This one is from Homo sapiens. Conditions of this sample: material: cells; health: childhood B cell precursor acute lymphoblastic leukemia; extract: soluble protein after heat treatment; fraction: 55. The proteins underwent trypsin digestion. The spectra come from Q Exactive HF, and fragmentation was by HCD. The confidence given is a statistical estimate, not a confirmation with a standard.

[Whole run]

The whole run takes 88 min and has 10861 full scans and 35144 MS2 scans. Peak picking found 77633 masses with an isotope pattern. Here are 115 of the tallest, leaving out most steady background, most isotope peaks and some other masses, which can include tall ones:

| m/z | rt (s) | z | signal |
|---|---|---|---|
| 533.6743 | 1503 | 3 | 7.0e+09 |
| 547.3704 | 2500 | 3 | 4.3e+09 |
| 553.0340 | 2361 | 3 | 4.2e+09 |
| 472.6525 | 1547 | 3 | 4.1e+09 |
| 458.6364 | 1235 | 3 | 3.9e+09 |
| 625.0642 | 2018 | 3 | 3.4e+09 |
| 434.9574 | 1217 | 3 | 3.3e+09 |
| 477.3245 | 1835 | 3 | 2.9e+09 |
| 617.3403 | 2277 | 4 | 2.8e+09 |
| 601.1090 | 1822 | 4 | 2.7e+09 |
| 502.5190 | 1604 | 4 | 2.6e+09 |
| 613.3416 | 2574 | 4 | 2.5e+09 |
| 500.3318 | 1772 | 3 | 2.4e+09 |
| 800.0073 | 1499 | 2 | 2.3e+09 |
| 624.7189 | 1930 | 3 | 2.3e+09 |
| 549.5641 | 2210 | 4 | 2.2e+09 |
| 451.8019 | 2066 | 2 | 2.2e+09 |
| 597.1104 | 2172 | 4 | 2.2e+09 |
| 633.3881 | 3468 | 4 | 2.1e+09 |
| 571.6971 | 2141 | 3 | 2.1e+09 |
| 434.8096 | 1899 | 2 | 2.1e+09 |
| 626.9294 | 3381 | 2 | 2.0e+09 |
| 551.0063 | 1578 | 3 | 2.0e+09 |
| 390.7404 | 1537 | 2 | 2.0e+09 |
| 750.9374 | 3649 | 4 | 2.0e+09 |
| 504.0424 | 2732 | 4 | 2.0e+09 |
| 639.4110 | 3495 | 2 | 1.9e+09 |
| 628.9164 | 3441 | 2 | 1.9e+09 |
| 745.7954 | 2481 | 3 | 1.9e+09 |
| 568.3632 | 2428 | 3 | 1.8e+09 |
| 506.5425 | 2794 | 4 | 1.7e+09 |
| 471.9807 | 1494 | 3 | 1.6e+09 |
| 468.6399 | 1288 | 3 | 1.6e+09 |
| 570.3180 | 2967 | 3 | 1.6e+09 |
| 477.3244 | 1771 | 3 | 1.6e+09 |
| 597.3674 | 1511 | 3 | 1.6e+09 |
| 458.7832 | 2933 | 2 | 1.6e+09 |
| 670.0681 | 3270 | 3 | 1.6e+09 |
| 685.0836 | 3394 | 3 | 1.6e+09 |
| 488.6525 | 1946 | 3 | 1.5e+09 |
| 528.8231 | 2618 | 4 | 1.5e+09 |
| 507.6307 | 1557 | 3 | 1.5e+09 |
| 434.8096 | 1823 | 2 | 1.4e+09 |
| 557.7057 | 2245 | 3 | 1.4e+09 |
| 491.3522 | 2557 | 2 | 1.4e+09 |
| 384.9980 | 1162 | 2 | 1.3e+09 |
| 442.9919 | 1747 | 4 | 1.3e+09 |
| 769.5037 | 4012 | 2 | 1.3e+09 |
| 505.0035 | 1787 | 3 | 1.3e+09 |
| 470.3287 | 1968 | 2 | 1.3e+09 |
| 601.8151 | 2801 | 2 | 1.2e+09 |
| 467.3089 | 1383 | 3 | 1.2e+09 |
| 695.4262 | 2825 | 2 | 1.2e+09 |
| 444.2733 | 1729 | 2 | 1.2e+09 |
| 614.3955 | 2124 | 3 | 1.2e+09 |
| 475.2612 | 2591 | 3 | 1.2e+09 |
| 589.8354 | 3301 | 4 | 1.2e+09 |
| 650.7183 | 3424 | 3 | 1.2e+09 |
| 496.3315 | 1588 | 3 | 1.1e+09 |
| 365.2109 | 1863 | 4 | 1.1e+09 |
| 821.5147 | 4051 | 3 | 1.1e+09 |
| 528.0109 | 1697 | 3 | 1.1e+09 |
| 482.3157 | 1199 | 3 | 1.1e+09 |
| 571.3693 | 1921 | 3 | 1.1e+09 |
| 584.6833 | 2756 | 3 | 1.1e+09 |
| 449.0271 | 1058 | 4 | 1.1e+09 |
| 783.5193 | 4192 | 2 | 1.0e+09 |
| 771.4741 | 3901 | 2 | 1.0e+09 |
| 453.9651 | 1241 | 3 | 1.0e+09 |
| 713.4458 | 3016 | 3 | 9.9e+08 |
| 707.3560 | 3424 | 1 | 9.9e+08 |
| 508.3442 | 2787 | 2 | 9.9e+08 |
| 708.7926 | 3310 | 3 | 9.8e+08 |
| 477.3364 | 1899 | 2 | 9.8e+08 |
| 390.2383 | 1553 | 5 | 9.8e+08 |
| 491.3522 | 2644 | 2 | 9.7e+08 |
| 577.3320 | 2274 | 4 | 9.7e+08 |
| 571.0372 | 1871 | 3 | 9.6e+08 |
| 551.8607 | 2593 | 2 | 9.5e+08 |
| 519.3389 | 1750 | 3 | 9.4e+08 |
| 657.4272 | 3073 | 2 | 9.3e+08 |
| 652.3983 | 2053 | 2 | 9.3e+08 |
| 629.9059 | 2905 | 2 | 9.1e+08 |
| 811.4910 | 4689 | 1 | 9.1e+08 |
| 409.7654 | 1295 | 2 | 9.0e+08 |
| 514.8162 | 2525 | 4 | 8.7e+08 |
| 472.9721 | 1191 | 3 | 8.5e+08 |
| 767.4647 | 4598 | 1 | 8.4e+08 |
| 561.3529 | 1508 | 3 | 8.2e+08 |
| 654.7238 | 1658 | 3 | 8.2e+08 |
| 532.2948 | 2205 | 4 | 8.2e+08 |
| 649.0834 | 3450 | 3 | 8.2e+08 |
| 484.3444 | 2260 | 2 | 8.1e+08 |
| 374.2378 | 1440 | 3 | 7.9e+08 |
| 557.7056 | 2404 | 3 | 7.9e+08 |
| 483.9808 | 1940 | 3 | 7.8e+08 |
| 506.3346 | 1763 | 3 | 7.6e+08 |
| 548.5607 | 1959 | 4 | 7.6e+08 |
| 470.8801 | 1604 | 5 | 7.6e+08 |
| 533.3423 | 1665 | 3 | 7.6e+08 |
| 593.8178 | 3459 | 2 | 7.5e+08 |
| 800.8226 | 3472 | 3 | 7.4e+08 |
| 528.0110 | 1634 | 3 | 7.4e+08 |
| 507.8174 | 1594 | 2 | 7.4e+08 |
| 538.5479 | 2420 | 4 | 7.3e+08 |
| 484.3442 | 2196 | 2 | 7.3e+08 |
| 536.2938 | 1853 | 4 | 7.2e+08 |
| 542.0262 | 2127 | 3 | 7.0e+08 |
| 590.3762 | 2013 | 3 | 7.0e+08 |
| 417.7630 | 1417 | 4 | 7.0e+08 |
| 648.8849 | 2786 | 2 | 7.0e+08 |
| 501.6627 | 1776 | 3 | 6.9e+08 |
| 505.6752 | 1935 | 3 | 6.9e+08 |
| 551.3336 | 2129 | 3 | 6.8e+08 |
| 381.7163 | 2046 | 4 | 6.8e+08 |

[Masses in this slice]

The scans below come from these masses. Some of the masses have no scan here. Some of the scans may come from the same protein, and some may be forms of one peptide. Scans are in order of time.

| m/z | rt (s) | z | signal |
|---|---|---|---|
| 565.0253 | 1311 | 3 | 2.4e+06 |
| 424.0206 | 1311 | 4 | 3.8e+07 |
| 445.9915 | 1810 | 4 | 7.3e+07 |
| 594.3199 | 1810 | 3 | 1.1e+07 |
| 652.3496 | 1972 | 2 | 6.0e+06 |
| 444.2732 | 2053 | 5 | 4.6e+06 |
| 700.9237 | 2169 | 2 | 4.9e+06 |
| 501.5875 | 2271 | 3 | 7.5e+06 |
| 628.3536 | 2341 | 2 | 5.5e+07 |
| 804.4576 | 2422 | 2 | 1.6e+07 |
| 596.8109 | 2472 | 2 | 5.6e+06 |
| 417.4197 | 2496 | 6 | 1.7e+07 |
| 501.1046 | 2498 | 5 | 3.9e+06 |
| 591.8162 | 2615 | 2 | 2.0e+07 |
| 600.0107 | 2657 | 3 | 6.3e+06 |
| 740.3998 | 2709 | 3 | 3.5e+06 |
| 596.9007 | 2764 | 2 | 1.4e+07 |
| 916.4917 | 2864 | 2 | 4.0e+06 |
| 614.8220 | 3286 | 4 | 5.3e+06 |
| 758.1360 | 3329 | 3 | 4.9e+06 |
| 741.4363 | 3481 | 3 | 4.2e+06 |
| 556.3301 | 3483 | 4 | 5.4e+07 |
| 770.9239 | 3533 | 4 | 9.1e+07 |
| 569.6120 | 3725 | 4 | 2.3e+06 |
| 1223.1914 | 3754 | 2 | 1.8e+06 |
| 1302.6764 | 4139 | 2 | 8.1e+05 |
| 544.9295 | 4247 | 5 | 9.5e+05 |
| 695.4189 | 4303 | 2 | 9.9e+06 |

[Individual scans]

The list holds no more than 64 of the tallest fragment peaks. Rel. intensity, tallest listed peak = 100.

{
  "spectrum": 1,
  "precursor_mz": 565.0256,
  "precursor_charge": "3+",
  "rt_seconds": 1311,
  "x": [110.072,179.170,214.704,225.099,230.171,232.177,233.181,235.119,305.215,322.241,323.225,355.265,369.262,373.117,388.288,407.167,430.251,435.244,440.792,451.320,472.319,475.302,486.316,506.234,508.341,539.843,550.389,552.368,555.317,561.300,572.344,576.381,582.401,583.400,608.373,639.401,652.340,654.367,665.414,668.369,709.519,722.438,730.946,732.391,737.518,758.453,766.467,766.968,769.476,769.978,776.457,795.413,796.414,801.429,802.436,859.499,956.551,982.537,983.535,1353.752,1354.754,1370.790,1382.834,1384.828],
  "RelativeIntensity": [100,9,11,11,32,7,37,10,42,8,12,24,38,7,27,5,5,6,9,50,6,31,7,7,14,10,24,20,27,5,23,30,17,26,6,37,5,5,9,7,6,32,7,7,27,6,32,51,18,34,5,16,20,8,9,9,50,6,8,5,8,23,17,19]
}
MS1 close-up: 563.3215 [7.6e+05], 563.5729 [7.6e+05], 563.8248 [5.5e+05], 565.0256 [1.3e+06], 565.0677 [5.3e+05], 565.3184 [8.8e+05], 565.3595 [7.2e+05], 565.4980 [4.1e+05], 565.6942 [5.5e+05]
Fragment ions: 110.072: imm(H), 305.215: intact tag, 369.262: b1 2+, 407.167: internal PHGD, 430.251: y5 2+, 451.320: y1, 486.316: b3 2+, 506.234: internal PHGDV, 550.389: y2, 572.344: b5 2+, 665.414: y3, 709.519: a1, 722.438: y4, 737.518: b1, 859.499: y5, 956.551: y6
Assignment: [TMTpro]-K[TMTpro]PHGDVK[TMTpro] 0.99
From: Ral GTPase-activating protein subunit alpha-1 (RALGAPA1, Q6GYQ0)

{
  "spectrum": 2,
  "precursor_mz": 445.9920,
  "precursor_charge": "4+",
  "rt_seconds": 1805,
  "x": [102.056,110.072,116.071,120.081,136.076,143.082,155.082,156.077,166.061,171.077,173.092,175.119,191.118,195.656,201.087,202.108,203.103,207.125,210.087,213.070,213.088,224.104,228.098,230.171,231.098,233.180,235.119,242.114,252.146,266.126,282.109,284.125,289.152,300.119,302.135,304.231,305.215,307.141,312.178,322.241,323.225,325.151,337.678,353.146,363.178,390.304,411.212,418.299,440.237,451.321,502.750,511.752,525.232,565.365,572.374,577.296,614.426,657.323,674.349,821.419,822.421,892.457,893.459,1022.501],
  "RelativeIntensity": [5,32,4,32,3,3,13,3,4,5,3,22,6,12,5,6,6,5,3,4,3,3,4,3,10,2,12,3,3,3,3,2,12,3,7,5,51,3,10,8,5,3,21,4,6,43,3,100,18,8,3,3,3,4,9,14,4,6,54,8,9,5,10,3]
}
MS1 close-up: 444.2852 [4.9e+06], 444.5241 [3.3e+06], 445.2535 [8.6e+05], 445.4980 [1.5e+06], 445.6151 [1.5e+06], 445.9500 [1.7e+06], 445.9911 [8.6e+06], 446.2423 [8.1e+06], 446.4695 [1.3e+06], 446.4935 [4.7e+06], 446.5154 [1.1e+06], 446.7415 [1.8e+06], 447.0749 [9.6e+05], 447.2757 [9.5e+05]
Fragment ions: 102.056: imm(E), 110.072: imm(H), 120.081: imm(F), 155.082: internal PG, 173.092: internal EA-CO, 175.119: y1, 201.087: internal EA, 203.103: internal TE-CO, 207.125: internal PH-CO, 213.088: internal TE-H2O, 224.104: internal PGS-H2O, 231.098: internal TE, 235.119: internal PH, 242.114: internal PGS, 266.126: internal HQ, 284.125: internal TEA-H2O, 289.152: y4 2+, 302.135: internal TEA, 305.215: intact tag, 312.178: y2, 337.678: y5 2+, 363.178: internal PHQ, 390.304: a1, 411.212: y6 2+, 418.299: b1, 440.237: y3, 572.374: b3, 577.296: y4, 657.323: y5-NH3, 674.349: y5, 821.419: y6, 822.421: y6 isotope, 892.457: y7
Assignment: [TMTpro]-IPGSTEAFPHQHR 0.99
From: Paired amphipathic helix protein Sin3a (SIN3A, Q96ST3)

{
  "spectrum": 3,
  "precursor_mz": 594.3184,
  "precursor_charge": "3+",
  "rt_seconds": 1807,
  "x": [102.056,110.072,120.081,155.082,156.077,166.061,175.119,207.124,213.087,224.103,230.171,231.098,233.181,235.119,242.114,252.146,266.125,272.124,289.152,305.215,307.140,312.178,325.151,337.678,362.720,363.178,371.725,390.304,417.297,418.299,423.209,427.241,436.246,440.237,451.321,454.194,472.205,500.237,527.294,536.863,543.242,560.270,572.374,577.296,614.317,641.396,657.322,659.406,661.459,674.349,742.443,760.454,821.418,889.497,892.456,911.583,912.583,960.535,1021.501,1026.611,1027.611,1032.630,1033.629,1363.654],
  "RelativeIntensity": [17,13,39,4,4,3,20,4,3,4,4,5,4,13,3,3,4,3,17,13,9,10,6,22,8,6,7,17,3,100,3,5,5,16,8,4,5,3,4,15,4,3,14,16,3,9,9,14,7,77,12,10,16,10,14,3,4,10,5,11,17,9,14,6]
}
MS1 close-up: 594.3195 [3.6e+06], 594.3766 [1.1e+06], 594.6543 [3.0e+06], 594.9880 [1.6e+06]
The same neutral mass as scan 2, in a different charge state and at about the same time. Recurring here: that scan's y2, y3, y4, y4 2+, y5, y5 2+, y6 and y7.
Fragment ions: 102.056: imm(E), 110.072: imm(H), 120.081: imm(F), 155.082: internal PG, 175.119: y1, 207.124: internal PH-CO, 213.087: internal TE-H2O, 224.103: internal PGS-H2O, 231.098: internal TE, 235.119: internal PH, 242.114: internal PGS, 266.125: internal HQ, 289.152: y4 2+, 305.215: intact tag, 312.178: y2, 337.678: y5 2+, 363.178: internal PHQ, 390.304: a1, 418.299: b1, 423.209: y3-NH3, 440.237: y3, 472.205: internal PGSTE, 500.237: internal PHQH, 543.242: internal PGSTEA, 560.270: y4-NH3, 572.374: b3, 577.296: y4, 641.396: b4-H2O, 657.322: y5-NH3, 659.406: b4, 674.349: y5, 742.443: b5-H2O, 760.454: b5, 821.418: y6, 889.497: b6, 892.456: y7, 960.535: b7, 1021.501: y8, 1363.654: y12
Assignment: [TMTpro]-IPGSTEAFPHQHR 0.99
From: Paired amphipathic helix protein Sin3a (SIN3A, Q96ST3)

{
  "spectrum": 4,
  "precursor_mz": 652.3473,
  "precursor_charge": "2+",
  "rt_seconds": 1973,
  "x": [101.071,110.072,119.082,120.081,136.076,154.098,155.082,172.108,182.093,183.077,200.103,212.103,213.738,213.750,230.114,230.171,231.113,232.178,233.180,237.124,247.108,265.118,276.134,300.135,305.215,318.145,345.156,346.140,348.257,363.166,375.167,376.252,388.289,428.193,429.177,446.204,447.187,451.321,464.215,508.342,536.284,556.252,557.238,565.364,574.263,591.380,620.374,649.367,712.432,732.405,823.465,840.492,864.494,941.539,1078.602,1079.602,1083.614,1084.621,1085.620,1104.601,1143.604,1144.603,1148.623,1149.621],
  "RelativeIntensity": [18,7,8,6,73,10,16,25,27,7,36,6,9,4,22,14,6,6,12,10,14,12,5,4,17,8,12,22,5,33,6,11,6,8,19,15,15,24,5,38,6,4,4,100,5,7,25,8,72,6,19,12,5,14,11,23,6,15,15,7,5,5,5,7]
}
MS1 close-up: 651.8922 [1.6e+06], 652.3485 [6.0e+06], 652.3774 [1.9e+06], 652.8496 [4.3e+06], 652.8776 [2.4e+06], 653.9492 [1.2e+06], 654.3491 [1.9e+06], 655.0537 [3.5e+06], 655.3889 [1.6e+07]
Fragment ions: 101.071: a1, 120.081: imm(F), 136.076: imm(Y), 172.108: a2, 182.093: b2-H2O, 183.077: b2-NH3, 200.103: b2, 212.103: internal TQ-H2O, 230.114: internal TQ, 237.124: internal YT-CO, 247.108: internal YT-H2O, 265.118: internal YT, 276.134: internal QF, 305.215: intact tag, 345.156: b3-H2O, 346.140: b3-NH3, 363.166: b3, 446.204: b4-H2O, 447.187: b4-NH3, 451.321: y1, 464.215: b4, 508.342: y2, 565.364: y3, 574.263: b5-H2O, 712.432: y4, 823.465: y5-NH3, 840.492: y5, 941.539: y6, 1104.601: y7
Assignment: QAYTQFGGK[TMTpro] 0.90
From: Proteasome subunit alpha type-4 (PSMA4, P25789)

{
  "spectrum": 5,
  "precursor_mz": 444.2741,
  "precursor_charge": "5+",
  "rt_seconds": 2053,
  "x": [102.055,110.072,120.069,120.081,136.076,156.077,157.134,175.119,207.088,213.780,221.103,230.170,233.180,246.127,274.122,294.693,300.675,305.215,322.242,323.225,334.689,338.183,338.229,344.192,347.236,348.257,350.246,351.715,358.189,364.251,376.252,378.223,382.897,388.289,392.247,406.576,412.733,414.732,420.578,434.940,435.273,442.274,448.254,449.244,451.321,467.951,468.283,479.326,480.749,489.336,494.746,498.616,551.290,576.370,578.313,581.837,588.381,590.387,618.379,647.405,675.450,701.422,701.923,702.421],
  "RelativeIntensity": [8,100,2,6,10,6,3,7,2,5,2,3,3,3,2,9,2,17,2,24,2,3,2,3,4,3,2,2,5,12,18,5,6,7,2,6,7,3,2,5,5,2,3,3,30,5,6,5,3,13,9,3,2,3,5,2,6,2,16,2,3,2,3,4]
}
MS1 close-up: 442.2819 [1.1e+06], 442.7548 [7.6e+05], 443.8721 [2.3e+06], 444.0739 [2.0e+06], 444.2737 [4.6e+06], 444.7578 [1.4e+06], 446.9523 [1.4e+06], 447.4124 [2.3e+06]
Fragment ions: no ion series assigned
Assignment: unidentified

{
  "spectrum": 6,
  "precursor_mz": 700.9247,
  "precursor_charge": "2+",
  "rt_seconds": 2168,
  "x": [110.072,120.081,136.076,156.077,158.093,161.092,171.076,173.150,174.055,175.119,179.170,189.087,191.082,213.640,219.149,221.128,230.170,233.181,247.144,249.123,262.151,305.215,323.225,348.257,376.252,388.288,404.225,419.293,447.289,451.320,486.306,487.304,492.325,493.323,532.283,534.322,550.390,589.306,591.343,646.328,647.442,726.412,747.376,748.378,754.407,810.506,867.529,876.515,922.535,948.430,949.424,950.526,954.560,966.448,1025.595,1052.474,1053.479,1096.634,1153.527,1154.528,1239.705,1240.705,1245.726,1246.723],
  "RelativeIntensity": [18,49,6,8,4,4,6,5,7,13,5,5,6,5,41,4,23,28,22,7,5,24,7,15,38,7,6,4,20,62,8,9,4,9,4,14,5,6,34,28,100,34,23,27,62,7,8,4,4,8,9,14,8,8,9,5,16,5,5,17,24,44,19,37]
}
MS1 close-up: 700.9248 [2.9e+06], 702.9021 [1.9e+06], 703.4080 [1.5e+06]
Fragment ions: 136.076: imm(Y), 305.215: intact tag, 348.257: a1, 376.252: b1, 419.293: a2, 447.289: b2, 451.320: y1, 534.322: b3, 550.390: y2, 591.343: b4, 647.442: y3, 726.412: a5, 754.407: b5, 810.506: y4, 867.529: y5, 922.535: a7, 950.526: b7, 954.560: y6, 1025.595: y7
Assignment: [TMTpro]-AASGYPVK[TMTpro] 0.99
From: Valine--tRNA ligase (VARS1, P26640)

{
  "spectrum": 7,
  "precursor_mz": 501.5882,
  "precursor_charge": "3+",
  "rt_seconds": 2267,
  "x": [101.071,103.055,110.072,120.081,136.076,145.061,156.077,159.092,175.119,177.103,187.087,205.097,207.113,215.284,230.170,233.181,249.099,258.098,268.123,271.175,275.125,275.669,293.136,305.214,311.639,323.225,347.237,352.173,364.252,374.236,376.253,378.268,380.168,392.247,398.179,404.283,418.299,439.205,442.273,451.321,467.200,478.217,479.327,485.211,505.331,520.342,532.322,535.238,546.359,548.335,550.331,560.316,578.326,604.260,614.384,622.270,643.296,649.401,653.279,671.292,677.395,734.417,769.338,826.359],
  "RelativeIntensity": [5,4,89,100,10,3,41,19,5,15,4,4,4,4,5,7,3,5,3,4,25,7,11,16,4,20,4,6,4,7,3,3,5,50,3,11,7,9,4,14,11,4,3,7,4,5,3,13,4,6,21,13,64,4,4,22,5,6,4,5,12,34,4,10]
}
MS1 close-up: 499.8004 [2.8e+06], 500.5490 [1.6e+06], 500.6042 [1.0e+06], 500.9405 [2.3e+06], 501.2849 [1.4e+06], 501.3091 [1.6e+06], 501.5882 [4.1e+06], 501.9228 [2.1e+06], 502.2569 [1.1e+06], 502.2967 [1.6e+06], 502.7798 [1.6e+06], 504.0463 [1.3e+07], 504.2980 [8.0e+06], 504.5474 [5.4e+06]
Fragment ions: 101.071: imm(Q), 110.072: imm(H), 120.081: imm(F), 145.061: internal SG, 156.077: y1, 159.092: imm(W), 177.103: internal GF-CO, 205.097: internal GF, 268.123: y5 2+, 275.125: y2-H2O, 293.136: y2, 305.214: intact tag, 311.639: y6 2+, 364.252: a1, 380.168: internal GGQH, 392.247: b1, 478.217: y4, 535.238: y5, 550.331: a2, 560.316: b2-H2O, 578.326: b2, 604.260: y6-H2O, 622.270: y6, 649.401: a3, 677.395: b3, 734.417: b4, 769.338: y7, 826.359: y8
Assignment: [TMTpro]-SWVGFSGGQHH 0.99
From: Regulator of chromosome condensation (RCC1, P18754)

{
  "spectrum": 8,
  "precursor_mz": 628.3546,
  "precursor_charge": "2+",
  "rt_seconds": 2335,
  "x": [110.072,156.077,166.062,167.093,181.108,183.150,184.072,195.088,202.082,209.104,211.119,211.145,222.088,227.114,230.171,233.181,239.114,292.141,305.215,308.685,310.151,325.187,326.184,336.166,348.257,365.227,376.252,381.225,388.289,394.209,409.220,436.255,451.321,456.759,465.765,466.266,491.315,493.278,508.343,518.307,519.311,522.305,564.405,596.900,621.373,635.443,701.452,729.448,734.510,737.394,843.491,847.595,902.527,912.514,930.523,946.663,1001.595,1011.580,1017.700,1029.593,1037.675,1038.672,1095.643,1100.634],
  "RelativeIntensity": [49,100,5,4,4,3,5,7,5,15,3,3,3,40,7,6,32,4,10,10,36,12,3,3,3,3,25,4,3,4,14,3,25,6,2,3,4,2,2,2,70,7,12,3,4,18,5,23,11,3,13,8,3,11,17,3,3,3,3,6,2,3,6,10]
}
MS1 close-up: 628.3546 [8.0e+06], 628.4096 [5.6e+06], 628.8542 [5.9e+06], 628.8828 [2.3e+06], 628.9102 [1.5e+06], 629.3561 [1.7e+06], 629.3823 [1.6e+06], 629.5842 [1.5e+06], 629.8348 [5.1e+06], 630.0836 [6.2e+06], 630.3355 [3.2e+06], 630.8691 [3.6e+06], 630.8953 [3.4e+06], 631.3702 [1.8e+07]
Fragment ions: 110.072: imm(H), 156.077: y1, 183.150: internal PL-CO, 184.072: internal NS-H2O, 202.082: internal NS, 209.104: y2-H2O, 211.145: internal PL, 227.114: y2, 305.215: intact tag, 325.187: internal PLN, 326.184: y3, 348.257: a1, 376.252: b1, 491.315: a2, 519.311: b2, 701.452: a4, 729.448: b4, 737.394: y7, 843.491: b5, 902.527: a6, 912.514: b6-H2O, 930.523: b6, 1001.595: a7, 1011.580: b7-H2O, 1029.593: b7, 1100.634: b8
Assignment: [TMTpro]-AE[Methyl]PLNSVAH 0.90
From: U6 snRNA-associated Sm-like protein LSm8 (LSM8, O95777)

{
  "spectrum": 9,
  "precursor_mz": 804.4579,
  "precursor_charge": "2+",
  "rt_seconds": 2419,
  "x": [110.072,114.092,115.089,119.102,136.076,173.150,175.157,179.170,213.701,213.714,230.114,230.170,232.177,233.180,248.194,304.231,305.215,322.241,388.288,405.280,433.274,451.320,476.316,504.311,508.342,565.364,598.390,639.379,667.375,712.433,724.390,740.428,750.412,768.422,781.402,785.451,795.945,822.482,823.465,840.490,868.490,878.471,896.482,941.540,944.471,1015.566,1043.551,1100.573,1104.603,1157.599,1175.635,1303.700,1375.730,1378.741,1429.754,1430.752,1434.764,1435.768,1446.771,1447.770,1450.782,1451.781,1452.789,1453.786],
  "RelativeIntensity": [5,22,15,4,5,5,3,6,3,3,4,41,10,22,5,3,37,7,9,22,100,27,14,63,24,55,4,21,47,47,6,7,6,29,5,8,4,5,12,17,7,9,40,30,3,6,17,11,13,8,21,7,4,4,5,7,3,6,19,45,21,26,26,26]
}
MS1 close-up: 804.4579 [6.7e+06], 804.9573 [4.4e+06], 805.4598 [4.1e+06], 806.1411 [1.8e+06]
Against scan 4, this peptide measures about 304.22 Da heavier. Shared peaks include scan 4's y1, y2, y3, y4, y5, y6 and y7. Moved by the same mass: that scan's b3 to 667.375, b4 to 768.422.
Fragment ions: 136.076: imm(Y), 230.114: internal TQ, 305.215: intact tag, 405.280: a1, 433.274: b1, 451.320: y1, 476.316: a2, 504.311: b2, 508.342: y2, 565.364: y3, 639.379: a3, 667.375: b3, 712.433: y4, 740.428: a4, 750.412: b4-H2O, 768.422: b4, 795.945: precursor-NH3 2+, 823.465: y5-NH3, 840.490: y5, 868.490: a5, 878.471: b5-H2O, 896.482: b5, 941.540: y6, 1043.551: b6, 1100.573: b7, 1104.603: y7, 1157.599: b8, 1175.635: y8
Assignment: [TMTpro]-QAYTQFGGK[TMTpro] 0.99
From: Proteasome subunit alpha type-4 (PSMA4, P25789)

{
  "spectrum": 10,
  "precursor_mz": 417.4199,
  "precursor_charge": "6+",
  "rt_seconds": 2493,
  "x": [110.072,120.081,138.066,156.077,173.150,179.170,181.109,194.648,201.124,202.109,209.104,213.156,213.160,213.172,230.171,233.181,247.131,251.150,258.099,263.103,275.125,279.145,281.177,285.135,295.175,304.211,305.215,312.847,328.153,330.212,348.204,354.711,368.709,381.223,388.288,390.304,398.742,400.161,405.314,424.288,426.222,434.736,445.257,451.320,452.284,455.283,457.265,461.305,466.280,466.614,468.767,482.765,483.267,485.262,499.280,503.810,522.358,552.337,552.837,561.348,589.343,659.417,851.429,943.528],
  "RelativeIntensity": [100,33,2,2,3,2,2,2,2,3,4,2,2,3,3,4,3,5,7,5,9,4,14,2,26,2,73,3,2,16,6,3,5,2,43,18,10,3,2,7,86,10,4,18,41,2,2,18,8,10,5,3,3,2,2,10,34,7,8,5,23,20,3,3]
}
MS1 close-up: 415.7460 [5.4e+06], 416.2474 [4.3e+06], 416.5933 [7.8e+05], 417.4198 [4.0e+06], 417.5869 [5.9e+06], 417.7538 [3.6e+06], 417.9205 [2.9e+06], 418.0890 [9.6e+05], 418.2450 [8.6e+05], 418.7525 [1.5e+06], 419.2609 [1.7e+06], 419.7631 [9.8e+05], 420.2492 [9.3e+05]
Fragment ions: 110.072: imm(H), 120.081: imm(F), 181.109: internal HA-CO, 209.104: internal HA, 247.131: internal HH-CO, 251.150: internal LH, 263.103: internal FD, 275.125: internal HH, 285.135: internal HF, 295.175: b2 2+, 305.215: intact tag, 330.212: y3 2+, 348.204: internal PLH, 368.709: b3 2+, 398.742: y4 2+, 400.161: internal HFD, 424.288: a1, 426.222: b4 2+, 445.257: internal PPLH, 451.320: y1, 452.284: b1, 455.283: y5 2+, 466.280: b6 3+, 466.614: b6 3+ isotope, 482.765: b5 2+, 483.267: b5 2+ isotope, 485.262: internal PLHH, 503.810: y6 2+, 522.358: y2, 552.337: y7 2+, 552.837: y7 2+ isotope, 561.348: a2, 589.343: b2, 659.417: y3
Assignment: [TMTpro]-FHFDIK[TMTpro]PPLHHAK[TMTpro] 0.99
From: tRNA N6-adenosine threonylcarbamoyltransferase, mitochondrial (OSGEPL1, Q9H4B0)

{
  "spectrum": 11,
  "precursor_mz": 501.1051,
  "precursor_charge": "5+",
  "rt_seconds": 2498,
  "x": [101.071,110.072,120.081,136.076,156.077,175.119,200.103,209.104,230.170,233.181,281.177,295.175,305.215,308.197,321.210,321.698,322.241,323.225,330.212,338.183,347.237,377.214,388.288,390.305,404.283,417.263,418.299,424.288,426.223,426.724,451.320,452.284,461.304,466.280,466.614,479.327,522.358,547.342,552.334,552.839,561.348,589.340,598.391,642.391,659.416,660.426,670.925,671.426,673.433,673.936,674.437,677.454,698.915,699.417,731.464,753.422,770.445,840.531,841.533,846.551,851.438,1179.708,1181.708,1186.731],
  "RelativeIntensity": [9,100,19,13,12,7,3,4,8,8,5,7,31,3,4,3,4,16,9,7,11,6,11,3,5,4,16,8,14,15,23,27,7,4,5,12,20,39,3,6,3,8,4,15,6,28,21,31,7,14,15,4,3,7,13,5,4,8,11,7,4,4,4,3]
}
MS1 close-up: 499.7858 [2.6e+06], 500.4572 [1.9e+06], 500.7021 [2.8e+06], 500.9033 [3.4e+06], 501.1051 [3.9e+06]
Fragment ions: 110.072: imm(H), 120.081: imm(F), 295.175: b2 2+, 305.215: intact tag, 308.197: internal PPL, 321.698: y3-NH3 2+, 330.212: y3 2+, 424.288: a1, 426.223: b4 2+, 426.724: b4 2+ isotope, 451.320: y1, 452.284: b1, 466.280: b6 3+, 466.614: b6 3+ isotope, 522.358: y2, 552.334: y7 2+, 552.839: y7 2+ isotope, 561.348: a2, 589.340: b2, 642.391: y3-NH3, 659.416: y3, 698.915: b6 2+, 699.417: b6 2+ isotope, 851.438: b4
Assignment: [TMTpro]-FHFDIK[TMTpro]PPLHHAK[TMTpro] with an M+2 precursor 0.99
From: tRNA N6-adenosine threonylcarbamoyltransferase, mitochondrial (OSGEPL1, Q9H4B0)

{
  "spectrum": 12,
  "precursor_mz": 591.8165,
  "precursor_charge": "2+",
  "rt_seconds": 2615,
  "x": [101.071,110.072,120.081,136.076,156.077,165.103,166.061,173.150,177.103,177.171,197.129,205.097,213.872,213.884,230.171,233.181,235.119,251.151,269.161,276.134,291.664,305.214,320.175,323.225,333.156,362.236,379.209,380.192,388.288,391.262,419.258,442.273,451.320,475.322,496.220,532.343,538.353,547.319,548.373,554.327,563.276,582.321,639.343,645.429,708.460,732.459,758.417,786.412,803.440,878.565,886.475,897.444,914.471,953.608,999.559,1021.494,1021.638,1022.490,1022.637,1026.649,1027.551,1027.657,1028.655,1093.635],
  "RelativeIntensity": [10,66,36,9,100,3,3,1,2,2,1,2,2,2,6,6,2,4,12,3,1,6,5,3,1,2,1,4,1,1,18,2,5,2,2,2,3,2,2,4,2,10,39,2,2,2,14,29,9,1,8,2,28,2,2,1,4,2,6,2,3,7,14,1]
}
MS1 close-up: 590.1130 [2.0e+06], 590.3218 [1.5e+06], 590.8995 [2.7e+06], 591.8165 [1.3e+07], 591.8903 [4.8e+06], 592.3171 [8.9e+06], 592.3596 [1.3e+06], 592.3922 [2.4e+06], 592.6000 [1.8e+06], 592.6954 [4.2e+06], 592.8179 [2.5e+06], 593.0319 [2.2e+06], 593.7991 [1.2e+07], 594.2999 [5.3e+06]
Fragment ions: 101.071: imm(Q), 110.072: imm(H), 120.081: imm(F), 136.076: imm(Y), 156.077: y1, 177.103: internal GF-CO, 205.097: internal GF, 251.151: y2-H2O, 269.161: y2, 276.134: internal FQ, 305.214: intact tag, 333.156: internal GFQ, 379.209: y3-H2O, 380.192: y3-NH3, 391.262: a1, 419.258: b1, 496.220: internal YGFQ, 554.327: a2, 582.321: b2, 639.343: b3, 758.417: a4, 786.412: b4, 886.475: a5, 897.444: b5-NH3, 914.471: b5, 999.559: a6, 1027.551: b6
Assignment: [TMTpro]-NYGFQIH 0.99
From: TRIO and F-actin-binding protein (TRIOBP, Q9H2D6) (or a close relative)

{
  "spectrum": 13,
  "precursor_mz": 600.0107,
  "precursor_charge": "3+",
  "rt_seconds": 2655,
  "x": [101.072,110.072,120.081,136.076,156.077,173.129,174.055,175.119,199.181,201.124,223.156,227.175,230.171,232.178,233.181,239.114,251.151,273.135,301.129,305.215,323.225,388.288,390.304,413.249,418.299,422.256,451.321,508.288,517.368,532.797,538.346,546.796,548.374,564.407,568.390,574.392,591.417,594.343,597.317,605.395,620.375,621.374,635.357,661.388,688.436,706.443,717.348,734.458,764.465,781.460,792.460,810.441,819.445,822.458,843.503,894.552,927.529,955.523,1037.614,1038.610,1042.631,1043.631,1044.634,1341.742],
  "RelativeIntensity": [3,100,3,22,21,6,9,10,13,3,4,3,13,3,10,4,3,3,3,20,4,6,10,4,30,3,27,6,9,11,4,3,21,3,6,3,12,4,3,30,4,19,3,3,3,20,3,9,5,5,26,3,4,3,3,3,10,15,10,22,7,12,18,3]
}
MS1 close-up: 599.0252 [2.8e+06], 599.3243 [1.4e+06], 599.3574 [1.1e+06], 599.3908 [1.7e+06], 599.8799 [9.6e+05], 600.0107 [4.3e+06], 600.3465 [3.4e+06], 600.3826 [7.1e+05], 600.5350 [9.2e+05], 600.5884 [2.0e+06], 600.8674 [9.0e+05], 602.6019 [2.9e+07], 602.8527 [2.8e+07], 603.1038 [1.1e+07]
Fragment ions: 110.072: imm(H), 136.076: imm(Y), 239.114: internal HT, 273.135: internal YH-CO, 301.129: internal YH, 305.215: intact tag, 390.304: a1, 413.249: y5-H2O 2+, 418.299: b1, 422.256: y5 2+, 451.321: y1, 517.368: b2, 546.796: b6 2+, 548.374: y2, 574.392: b3, 597.317: b7 2+, 605.395: y3, 688.436: y4-H2O, 706.443: y4, 764.465: a4, 792.460: b4, 843.503: y5, 927.529: a5, 955.523: b5
Assignment: [TMTpro]-IVGW[Dioxidation]YHTGPK[TMTpro] 0.90
From: 26S proteasome non-ATPase regulatory subunit 7 (PSMD7, P51665)

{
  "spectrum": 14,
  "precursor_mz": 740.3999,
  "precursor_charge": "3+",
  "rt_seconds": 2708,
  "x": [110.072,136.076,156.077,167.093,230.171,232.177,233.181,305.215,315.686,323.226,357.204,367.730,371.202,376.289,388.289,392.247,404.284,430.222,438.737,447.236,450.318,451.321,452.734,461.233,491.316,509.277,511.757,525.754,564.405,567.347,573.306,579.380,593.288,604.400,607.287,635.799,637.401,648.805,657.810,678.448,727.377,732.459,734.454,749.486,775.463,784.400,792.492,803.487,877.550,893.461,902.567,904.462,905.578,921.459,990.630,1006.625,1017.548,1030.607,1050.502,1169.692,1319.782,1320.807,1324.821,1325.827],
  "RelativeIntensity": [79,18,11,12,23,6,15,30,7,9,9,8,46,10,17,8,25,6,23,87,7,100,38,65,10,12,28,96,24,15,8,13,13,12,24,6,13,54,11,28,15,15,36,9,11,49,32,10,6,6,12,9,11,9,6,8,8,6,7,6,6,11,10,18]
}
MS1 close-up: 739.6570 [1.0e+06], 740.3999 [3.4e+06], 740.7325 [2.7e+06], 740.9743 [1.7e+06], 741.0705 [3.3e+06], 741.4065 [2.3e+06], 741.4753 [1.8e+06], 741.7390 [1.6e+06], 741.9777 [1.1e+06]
Fragment ions: 110.072: imm(H), 136.076: imm(Y), 305.215: intact tag, 376.289: a1, 404.284: b1, 451.321: y1, 461.233: b5 2+, 525.754: b6 2+, 564.405: y2, 567.347: b2, 607.287: b7 2+, 648.805: b8-H2O 2+, 657.810: b8 2+, 678.448: y3, 727.377: b3, 775.463: y4-NH3, 784.400: b4, 792.492: y4, 893.461: a5, 905.578: y5, 921.459: b5, 1006.625: y6, 1050.502: b6, 1169.692: y7
Assignment: [TMTpro]-VYC[Carbamidomethyl]GHEYTINNLK[TMTpro] 0.99
From: Hydroxyacylglutathione hydrolase, mitochondrial (HAGH, Q16775)

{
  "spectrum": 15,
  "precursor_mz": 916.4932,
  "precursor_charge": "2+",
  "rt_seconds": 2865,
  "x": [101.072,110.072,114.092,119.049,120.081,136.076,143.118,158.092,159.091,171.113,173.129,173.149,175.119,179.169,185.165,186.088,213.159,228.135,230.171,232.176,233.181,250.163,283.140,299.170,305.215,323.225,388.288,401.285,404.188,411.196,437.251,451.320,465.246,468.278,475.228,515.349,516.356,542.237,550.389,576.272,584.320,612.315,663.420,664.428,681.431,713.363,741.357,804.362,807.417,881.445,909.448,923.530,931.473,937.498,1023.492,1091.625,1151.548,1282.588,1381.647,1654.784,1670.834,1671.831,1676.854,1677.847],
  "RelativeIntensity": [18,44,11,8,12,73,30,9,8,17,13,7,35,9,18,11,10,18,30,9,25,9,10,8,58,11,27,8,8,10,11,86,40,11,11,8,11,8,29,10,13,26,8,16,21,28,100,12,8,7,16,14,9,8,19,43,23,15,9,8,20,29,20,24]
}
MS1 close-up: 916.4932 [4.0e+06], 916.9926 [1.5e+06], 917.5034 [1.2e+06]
Fragment ions: 101.072: imm(Q), 120.081: imm(F), 283.140: internal PAN, 305.215: intact tag, 411.196: internal PANQ, 437.251: a1, 451.320: y1, 465.246: b1, 542.237: internal PANQM, 550.389: y2, 584.320: a2, 612.315: b2, 663.420: y3-H2O, 681.431: y3, 713.363: a3, 741.357: b3, 909.448: b5, 923.530: y5, 1023.492: b6, 1091.625: y7, 1151.548: b7, 1282.588: b8, 1381.647: b9
Assignment: [TMTpro]-C[Carbamidomethyl]FEPANQMVK[TMTpro] 0.99
From: Tubulin alpha-1A chain (TUBA1A, Q71U36) (or a close relative)

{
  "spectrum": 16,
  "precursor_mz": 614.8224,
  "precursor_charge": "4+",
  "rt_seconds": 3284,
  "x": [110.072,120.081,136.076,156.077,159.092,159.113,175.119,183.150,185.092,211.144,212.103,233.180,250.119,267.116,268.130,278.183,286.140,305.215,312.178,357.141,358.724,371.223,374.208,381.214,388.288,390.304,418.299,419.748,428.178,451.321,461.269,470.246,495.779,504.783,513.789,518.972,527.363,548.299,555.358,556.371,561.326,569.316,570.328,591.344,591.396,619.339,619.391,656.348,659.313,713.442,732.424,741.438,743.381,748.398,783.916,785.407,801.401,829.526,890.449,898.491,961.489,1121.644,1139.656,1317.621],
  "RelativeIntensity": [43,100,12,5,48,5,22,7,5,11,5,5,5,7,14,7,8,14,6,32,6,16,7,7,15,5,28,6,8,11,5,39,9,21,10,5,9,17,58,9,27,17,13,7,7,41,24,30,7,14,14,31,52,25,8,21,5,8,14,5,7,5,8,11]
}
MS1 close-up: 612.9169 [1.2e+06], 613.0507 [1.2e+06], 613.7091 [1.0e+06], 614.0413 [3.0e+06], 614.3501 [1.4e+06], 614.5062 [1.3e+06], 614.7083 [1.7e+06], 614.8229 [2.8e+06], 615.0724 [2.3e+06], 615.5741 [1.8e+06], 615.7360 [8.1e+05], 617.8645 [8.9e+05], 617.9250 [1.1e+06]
Fragment ions: 110.072: imm(H), 120.081: imm(F), 159.092: imm(W), 175.119: y1, 183.150: internal LP-CO, 185.092: internal PS, 211.144: internal LP, 268.130: internal PTS-H2O, 278.183: b2 2+, 286.140: internal PTS, 305.215: intact tag, 312.178: y2, 357.141: internal PSGD, 371.223: b3 2+, 390.304: a1, 418.299: b1, 419.748: b4 2+, 428.178: internal PSGDA, 461.269: b5-H2O 2+, 470.246: y4, 504.783: b6-H2O 2+, 513.789: b6 2+, 527.363: a2, 555.358: b2, 561.326: b7-H2O 2+, 569.316: y5, 570.328: b7 2+, 656.348: y6, 659.313: y13 2+, 713.442: a3, 741.438: b3, 743.381: y7, 748.398: b11 2+, 783.916: b12 2+, 890.449: y8, 961.489: y9, 1121.644: b7-H2O, 1139.656: b7, 1317.621: y13
Assignment: [TMTpro]-LHWPTSLPSGDAFSSVGTHR 0.99
From: Ceramide transfer protein (CERT1, Q9Y5P4)

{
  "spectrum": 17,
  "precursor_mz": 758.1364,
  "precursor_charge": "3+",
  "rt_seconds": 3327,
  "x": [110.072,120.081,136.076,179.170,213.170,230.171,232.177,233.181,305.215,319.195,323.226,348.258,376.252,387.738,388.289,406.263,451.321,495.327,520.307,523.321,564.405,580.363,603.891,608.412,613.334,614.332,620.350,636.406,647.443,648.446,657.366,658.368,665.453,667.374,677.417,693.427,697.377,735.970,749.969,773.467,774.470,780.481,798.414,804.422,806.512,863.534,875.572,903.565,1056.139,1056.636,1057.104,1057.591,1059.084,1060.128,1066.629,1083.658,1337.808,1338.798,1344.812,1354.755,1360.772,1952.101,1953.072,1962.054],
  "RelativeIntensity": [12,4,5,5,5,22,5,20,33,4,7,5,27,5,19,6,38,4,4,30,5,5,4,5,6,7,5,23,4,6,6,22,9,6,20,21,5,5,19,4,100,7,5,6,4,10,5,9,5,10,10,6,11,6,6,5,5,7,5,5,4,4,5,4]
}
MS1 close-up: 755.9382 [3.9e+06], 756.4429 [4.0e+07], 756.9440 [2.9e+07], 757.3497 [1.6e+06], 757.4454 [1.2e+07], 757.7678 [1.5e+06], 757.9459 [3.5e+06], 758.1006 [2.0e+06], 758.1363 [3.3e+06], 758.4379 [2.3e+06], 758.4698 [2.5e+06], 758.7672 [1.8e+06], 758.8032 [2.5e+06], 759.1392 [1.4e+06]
Fragment ions: 120.081: imm(F), 136.076: imm(Y), 305.215: intact tag, 348.258: a1, 376.252: b1, 387.738: y4 2+, 451.321: y1, 495.327: a2, 523.321: b2, 580.363: y2, 603.891: y5 2+, 608.412: a3, 636.406: b3, 677.417: y3, 693.427: b4, 749.969: b8 2+, 774.470: y4, 806.512: internal PIYK[TMTpro], 875.572: a6, 903.565: b6, 1066.629: b7
Assignment: [TMTpro]-AFIGPIYK[TMTpro]PPEK[TMTpro] 0.99
From: NEDD4-binding protein 2-like 2 (N4BP2L2, Q92802)

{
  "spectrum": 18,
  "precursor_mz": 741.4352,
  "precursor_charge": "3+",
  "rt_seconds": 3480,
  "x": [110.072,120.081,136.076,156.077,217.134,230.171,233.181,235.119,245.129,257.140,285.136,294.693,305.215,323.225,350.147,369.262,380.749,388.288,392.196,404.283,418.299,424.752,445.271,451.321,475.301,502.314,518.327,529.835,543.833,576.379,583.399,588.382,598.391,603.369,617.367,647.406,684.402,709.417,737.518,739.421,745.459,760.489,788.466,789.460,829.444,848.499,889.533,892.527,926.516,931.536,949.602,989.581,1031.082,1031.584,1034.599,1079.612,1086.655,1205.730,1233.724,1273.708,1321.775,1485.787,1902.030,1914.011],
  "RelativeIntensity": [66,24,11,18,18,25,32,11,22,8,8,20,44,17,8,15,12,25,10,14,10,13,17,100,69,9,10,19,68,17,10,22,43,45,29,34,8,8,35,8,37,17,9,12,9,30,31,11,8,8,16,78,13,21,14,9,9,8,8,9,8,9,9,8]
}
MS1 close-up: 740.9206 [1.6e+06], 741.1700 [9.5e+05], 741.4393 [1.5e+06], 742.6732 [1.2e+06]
Fragment ions: 110.072: imm(H), 120.081: imm(F), 217.134: internal FP-CO, 245.129: internal FP, 257.140: internal HF-CO, 285.136: internal HF, 305.215: intact tag, 350.147: internal PDH, 369.262: b1 2+, 392.196: internal FPF, 451.321: y1, 475.301: b3 2+, 543.833: b4 2+, 598.391: y2, 617.367: b5 2+, 737.518: b1, 739.421: b7 2+, 745.459: y3, 892.527: y4, 949.602: b3, 989.581: y5, 1086.655: b4, 1205.730: a5, 1233.724: b5, 1273.708: y7, 1485.787: y9
Assignment: [TMTpro]-K[TMTpro]PDHFPFFFK[TMTpro] 0.99
From: RNA helicase aquarius (AQR, O60306)

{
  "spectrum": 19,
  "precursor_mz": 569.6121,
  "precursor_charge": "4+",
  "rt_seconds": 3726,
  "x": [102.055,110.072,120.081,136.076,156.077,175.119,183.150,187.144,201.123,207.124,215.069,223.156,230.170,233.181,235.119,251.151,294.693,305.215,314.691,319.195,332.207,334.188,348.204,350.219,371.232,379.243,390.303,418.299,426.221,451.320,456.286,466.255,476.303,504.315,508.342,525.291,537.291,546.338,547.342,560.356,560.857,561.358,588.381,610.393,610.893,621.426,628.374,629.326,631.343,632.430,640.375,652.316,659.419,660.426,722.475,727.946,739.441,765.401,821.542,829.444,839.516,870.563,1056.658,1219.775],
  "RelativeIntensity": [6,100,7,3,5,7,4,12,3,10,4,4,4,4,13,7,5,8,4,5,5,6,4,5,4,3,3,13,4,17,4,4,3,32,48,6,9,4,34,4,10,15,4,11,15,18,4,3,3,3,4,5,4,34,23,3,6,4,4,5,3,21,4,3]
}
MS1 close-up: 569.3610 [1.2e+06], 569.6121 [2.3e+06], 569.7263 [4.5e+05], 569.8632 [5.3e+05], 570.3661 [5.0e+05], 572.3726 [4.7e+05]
Fragment ions: 102.055: imm(E), 110.072: imm(H), 201.123: internal VT, 207.124: internal PH-CO, 223.156: internal IH-CO, 235.119: internal PH, 251.151: internal IH, 305.215: intact tag, 334.188: internal VPH, 348.204: internal PIH, 350.219: internal HIV, 371.232: internal VTIG, 390.303: a1, 418.299: b1, 451.320: y1, 504.315: b6 2+, 508.342: y2, 547.342: b2, 560.356: internal PIHIV, 560.857: b7 2+, 561.358: b7 2+ isotope, 610.393: b8 2+, 610.893: b8 2+ isotope, 621.426: y3, 632.430: a3, 660.426: b3, 722.475: y4, 821.542: y5, 870.563: b5, 1219.775: b8
Assignment: [TMTpro]-IEIPIHIVPHVTIGK[TMTpro] with an M+1 precursor 0.99
From: Lys-63-specific deubiquitinase BRCC36 (BRCC3, P46736)

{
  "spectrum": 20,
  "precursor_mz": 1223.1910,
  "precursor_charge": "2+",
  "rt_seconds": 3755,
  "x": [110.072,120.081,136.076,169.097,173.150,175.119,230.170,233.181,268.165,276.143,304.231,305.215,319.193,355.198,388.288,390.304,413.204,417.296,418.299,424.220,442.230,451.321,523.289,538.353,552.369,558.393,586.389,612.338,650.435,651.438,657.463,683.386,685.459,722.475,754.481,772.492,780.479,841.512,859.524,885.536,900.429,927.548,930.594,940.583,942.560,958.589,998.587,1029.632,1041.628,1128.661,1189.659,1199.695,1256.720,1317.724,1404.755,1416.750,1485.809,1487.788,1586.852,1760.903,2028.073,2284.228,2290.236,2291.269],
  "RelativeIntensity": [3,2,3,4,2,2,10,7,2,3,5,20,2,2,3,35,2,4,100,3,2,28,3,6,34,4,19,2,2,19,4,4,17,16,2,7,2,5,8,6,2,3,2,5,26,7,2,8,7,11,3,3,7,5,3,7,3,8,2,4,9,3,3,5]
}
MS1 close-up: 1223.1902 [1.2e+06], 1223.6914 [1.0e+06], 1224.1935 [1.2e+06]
Fragment ions: 136.076: imm(Y), 169.097: internal PA, 268.165: internal PAV, 305.215: intact tag, 355.198: internal PAVS, 390.304: a1, 418.299: b1, 442.230: internal PAVSS, 451.321: y1, 552.369: y2, 558.393: a3, 586.389: b3, 651.438: y3, 657.463: a4, 685.459: b4, 722.475: y4, 754.481: b5-H2O, 772.492: b5, 841.512: b6-H2O, 859.524: b6, 885.536: y5, 930.594: a7, 940.583: b7-H2O, 942.560: y6, 958.589: b7, 1029.632: b8, 1041.628: y7, 1128.661: y8, 1189.659: b9, 1199.695: y9, 1256.720: y10, 1317.724: b11, 1404.755: b12, 1416.750: y11, 1485.809: b13-H2O, 1487.788: y12, 1586.852: y13, 2028.073: y18
Assignment: [TMTpro]-LPAVSSVAC[Carbamidomethyl]GASVGYAVTK[TMTpro] 0.99
From: Regulator of chromosome condensation (RCC1, P18754)

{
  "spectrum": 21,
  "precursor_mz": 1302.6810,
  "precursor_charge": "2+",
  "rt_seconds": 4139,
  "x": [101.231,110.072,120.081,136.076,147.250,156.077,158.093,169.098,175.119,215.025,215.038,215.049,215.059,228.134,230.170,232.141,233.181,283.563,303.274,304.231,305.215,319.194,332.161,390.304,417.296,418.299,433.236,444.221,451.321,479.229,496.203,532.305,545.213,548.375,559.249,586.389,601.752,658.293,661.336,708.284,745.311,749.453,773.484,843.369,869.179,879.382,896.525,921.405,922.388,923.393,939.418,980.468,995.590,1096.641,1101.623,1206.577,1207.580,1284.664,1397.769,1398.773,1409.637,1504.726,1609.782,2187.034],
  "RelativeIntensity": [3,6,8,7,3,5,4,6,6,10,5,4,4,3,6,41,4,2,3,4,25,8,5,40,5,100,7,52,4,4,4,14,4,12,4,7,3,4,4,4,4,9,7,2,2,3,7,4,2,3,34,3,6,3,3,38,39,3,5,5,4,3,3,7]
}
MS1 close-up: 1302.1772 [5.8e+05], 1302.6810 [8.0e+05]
Fragment ions: 120.081: imm(F), 136.076: imm(Y), 158.093: y1-NH3, 169.098: internal PA, 175.119: y1, 232.141: y2, 305.215: intact tag, 332.161: internal PAY, 390.304: a1, 418.299: b1, 444.221: y4, 479.229: internal PAYF, 496.203: internal PPGED, 559.249: y5, 586.389: b3, 745.311: y7, 749.453: b4, 896.525: b5, 921.405: y9-H2O, 922.388: y9-NH3, 923.393: y9-NH3 isotope, 939.418: y9, 995.590: b6, 1096.641: b7, 1206.577: y12, 1207.580: y12 isotope, 1397.769: b10, 1398.773: b10 isotope
Assignment: [TMTpro]-IPAYFVTVSDPAVPPGEDPDGR with an M+1 precursor 0.90
From: Valine--tRNA ligase (VARS1, P26640)

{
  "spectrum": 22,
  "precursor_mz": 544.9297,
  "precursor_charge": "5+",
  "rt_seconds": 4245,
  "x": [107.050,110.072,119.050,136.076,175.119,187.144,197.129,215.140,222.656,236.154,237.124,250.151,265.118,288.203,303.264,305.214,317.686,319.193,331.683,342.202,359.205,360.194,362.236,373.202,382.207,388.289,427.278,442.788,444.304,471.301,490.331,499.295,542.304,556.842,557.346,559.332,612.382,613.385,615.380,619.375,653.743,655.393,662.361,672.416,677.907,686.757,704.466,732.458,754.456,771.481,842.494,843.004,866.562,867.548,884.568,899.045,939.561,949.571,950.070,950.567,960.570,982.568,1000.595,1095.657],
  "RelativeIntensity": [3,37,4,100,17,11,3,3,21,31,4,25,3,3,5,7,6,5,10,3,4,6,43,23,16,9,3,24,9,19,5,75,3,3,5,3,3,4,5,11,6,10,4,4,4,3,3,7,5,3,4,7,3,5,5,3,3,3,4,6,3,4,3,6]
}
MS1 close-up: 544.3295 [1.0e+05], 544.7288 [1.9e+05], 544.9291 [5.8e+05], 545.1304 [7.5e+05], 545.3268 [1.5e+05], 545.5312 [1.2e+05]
Fragment ions: 110.072: imm(H), 136.076: imm(Y), 175.119: y1, 187.144: internal TI-CO, 197.129: internal TI-H2O, 215.140: internal TI, 222.656: y3 2+, 237.124: internal YT-CO, 250.151: b2 2+, 265.118: internal YT, 288.203: y2, 305.214: intact tag, 331.683: b3 2+, 342.202: internal IID, 362.236: b1, 373.202: b4-H2O 2+, 382.207: b4 2+, 427.278: y3-NH3, 442.788: y7 2+, 444.304: y3, 471.301: a2, 490.331: internal GK[TMTpro], 499.295: b2, 542.304: y4-NH3, 556.842: y9 2+, 557.346: y9 2+ isotope, 559.332: y4, 613.385: y10 2+, 615.380: y13 3+, 619.375: internal GK[TMTpro]E, 655.393: y5-NH3, 662.361: b3, 672.416: y5, 677.907: y11 2+, 686.757: y15 3+, 704.466: internal TIGK[TMTpro], 732.458: internal IGK[TMTpro]E, 754.456: y6-NH3, 771.481: y6, 866.562: y7-H2O, 867.548: y7-NH3, 884.568: y7, 982.568: y8-NH3, 1095.657: y9-NH3
Assignment: [TMTpro]-GHYTIGK[TMTpro]EIIDLVLDRIR with an M+1 precursor 0.99
From: Tubulin alpha-1A chain (TUBA1A, Q71U36) (or a close relative)

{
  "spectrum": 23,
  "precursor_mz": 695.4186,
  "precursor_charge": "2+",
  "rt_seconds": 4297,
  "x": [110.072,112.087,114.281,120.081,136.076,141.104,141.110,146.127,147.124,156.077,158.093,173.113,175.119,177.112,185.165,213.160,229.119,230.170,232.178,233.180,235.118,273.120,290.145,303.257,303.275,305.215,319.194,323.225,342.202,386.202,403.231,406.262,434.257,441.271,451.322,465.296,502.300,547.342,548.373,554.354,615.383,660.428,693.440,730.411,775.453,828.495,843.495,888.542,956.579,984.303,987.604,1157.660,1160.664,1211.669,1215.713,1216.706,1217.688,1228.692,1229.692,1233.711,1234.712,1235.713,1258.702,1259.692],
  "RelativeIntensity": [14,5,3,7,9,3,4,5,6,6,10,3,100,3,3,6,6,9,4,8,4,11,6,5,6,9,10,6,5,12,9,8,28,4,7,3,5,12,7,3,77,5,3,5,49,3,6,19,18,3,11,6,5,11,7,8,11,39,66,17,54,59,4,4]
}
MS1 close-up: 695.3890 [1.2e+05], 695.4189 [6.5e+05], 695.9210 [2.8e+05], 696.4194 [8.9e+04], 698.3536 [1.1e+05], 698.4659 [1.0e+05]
Fragment ions: 112.087: imm(R-NH3), 158.093: y1-NH3, 175.119: y1, 185.165: internal LV-CO, 213.160: internal LV, 229.119: internal ID, 273.120: y2-NH3, 290.145: y2, 305.215: intact tag, 342.202: internal IID, 386.202: y3-NH3, 403.231: y3, 406.262: a1, 434.257: b1, 441.271: internal IDLV, 502.300: y4, 547.342: b2, 615.383: y5, 660.428: b3, 730.411: y6, 775.453: b4, 843.495: y7, 888.542: b5, 956.579: y8, 987.604: b6, 1215.713: b8, 1216.706: b8 isotope
Assignment: [TMTpro]-EIIDLVLDR 0.99
From: Tubulin alpha-1A chain (TUBA1A, Q71U36) (or a close relative)

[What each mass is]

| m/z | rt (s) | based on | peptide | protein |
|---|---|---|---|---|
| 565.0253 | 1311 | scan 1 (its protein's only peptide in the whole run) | [TMTpro]-K[TMTpro]PHGDVK[TMTpro] | RALGAPA1 (rests on one peptide) |
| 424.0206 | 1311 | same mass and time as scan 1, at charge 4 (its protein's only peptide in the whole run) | [TMTpro]-K[TMTpro]PHGDVK[TMTpro] | RALGAPA1 (rests on one peptide) |
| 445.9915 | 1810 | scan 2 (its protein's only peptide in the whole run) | [TMTpro]-IPGSTEAFPHQHR | SIN3A (rests on one peptide) |
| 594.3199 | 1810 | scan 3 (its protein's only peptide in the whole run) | [TMTpro]-IPGSTEAFPHQHR | SIN3A (rests on one peptide) |
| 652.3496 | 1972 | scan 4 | QAYTQFGGK[TMTpro] | PSMA4 |
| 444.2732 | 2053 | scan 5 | unlabelled | - |
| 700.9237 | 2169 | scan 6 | [TMTpro]-AASGYPVK[TMTpro] | VARS1 |
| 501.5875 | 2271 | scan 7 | [TMTpro]-SWVGFSGGQHH | RCC1 |
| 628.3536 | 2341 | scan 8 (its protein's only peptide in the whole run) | [TMTpro]-AE[Methyl]PLNSVAH | LSM8 (rests on one peptide) |
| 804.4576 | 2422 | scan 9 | [TMTpro]-QAYTQFGGK[TMTpro] | PSMA4 |
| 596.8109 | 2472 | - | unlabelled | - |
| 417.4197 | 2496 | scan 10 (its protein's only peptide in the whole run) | [TMTpro]-FHFDIK[TMTpro]PPLHHAK[TMTpro] | OSGEPL1 (rests on one peptide) |
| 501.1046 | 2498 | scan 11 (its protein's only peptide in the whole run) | [TMTpro]-FHFDIK[TMTpro]PPLHHAK[TMTpro] with an M+2 precursor | OSGEPL1 (rests on one peptide) |
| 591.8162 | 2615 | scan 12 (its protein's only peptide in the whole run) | [TMTpro]-NYGFQIH | TRIOBP (or a close relative) (rests on one peptide) |
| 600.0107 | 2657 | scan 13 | [TMTpro]-IVGW[Dioxidation]YHTGPK[TMTpro] | PSMD7 |
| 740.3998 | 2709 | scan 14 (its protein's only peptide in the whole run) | [TMTpro]-VYC[Carbamidomethyl]GHEYTINNLK[TMTpro] | HAGH (rests on one peptide) |
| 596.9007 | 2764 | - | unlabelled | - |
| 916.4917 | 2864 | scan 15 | [TMTpro]-C[Carbamidomethyl]FEPANQMVK[TMTpro] | TUBA1A (or a close relative) |
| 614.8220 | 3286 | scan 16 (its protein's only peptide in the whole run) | [TMTpro]-LHWPTSLPSGDAFSSVGTHR | CERT1 (rests on one peptide) |
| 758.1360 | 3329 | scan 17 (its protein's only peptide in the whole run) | [TMTpro]-AFIGPIYK[TMTpro]PPEK[TMTpro] | N4BP2L2 (rests on one peptide) |
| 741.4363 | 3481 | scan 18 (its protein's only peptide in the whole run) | [TMTpro]-K[TMTpro]PDHFPFFFK[TMTpro] | AQR (rests on one peptide) |
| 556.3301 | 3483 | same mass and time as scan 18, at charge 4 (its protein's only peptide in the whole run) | [TMTpro]-K[TMTpro]PDHFPFFFK[TMTpro] | AQR (rests on one peptide) |
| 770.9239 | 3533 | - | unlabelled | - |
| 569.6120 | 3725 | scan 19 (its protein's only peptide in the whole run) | [TMTpro]-IEIPIHIVPHVTIGK[TMTpro] with an M+1 precursor | BRCC3 (rests on one peptide) |
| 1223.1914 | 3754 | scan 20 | [TMTpro]-LPAVSSVAC[Carbamidomethyl]GASVGYAVTK[TMTpro] | RCC1 |
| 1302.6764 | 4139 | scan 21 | [TMTpro]-IPAYFVTVSDPAVPPGEDPDGR with an M+1 precursor | VARS1 |
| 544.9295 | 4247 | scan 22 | [TMTpro]-GHYTIGK[TMTpro]EIIDLVLDRIR with an M+1 precursor | TUBA1A (or a close relative) |
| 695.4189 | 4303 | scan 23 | [TMTpro]-EIIDLVLDR | TUBA1A (or a close relative) |

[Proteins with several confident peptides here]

- Scans 6 and 21: 2 peptides of Valine--tRNA ligase (VARS1, P26640). These scans cover residues 731-752 and 1223-1230 of its 1264 residues.
- Scans 7 and 20: 2 peptides of Regulator of chromosome condensation (RCC1, P18754). These scans cover residues 295-305 and 344-362 of its 421 residues.
- Scans 15, 22 and 23: 3 peptides of Tubulin alpha-1A chain (TUBA1A, Q71U36). These scans cover residues 106-123 and 295-304 of its 451 residues. Each could also come from a close relative.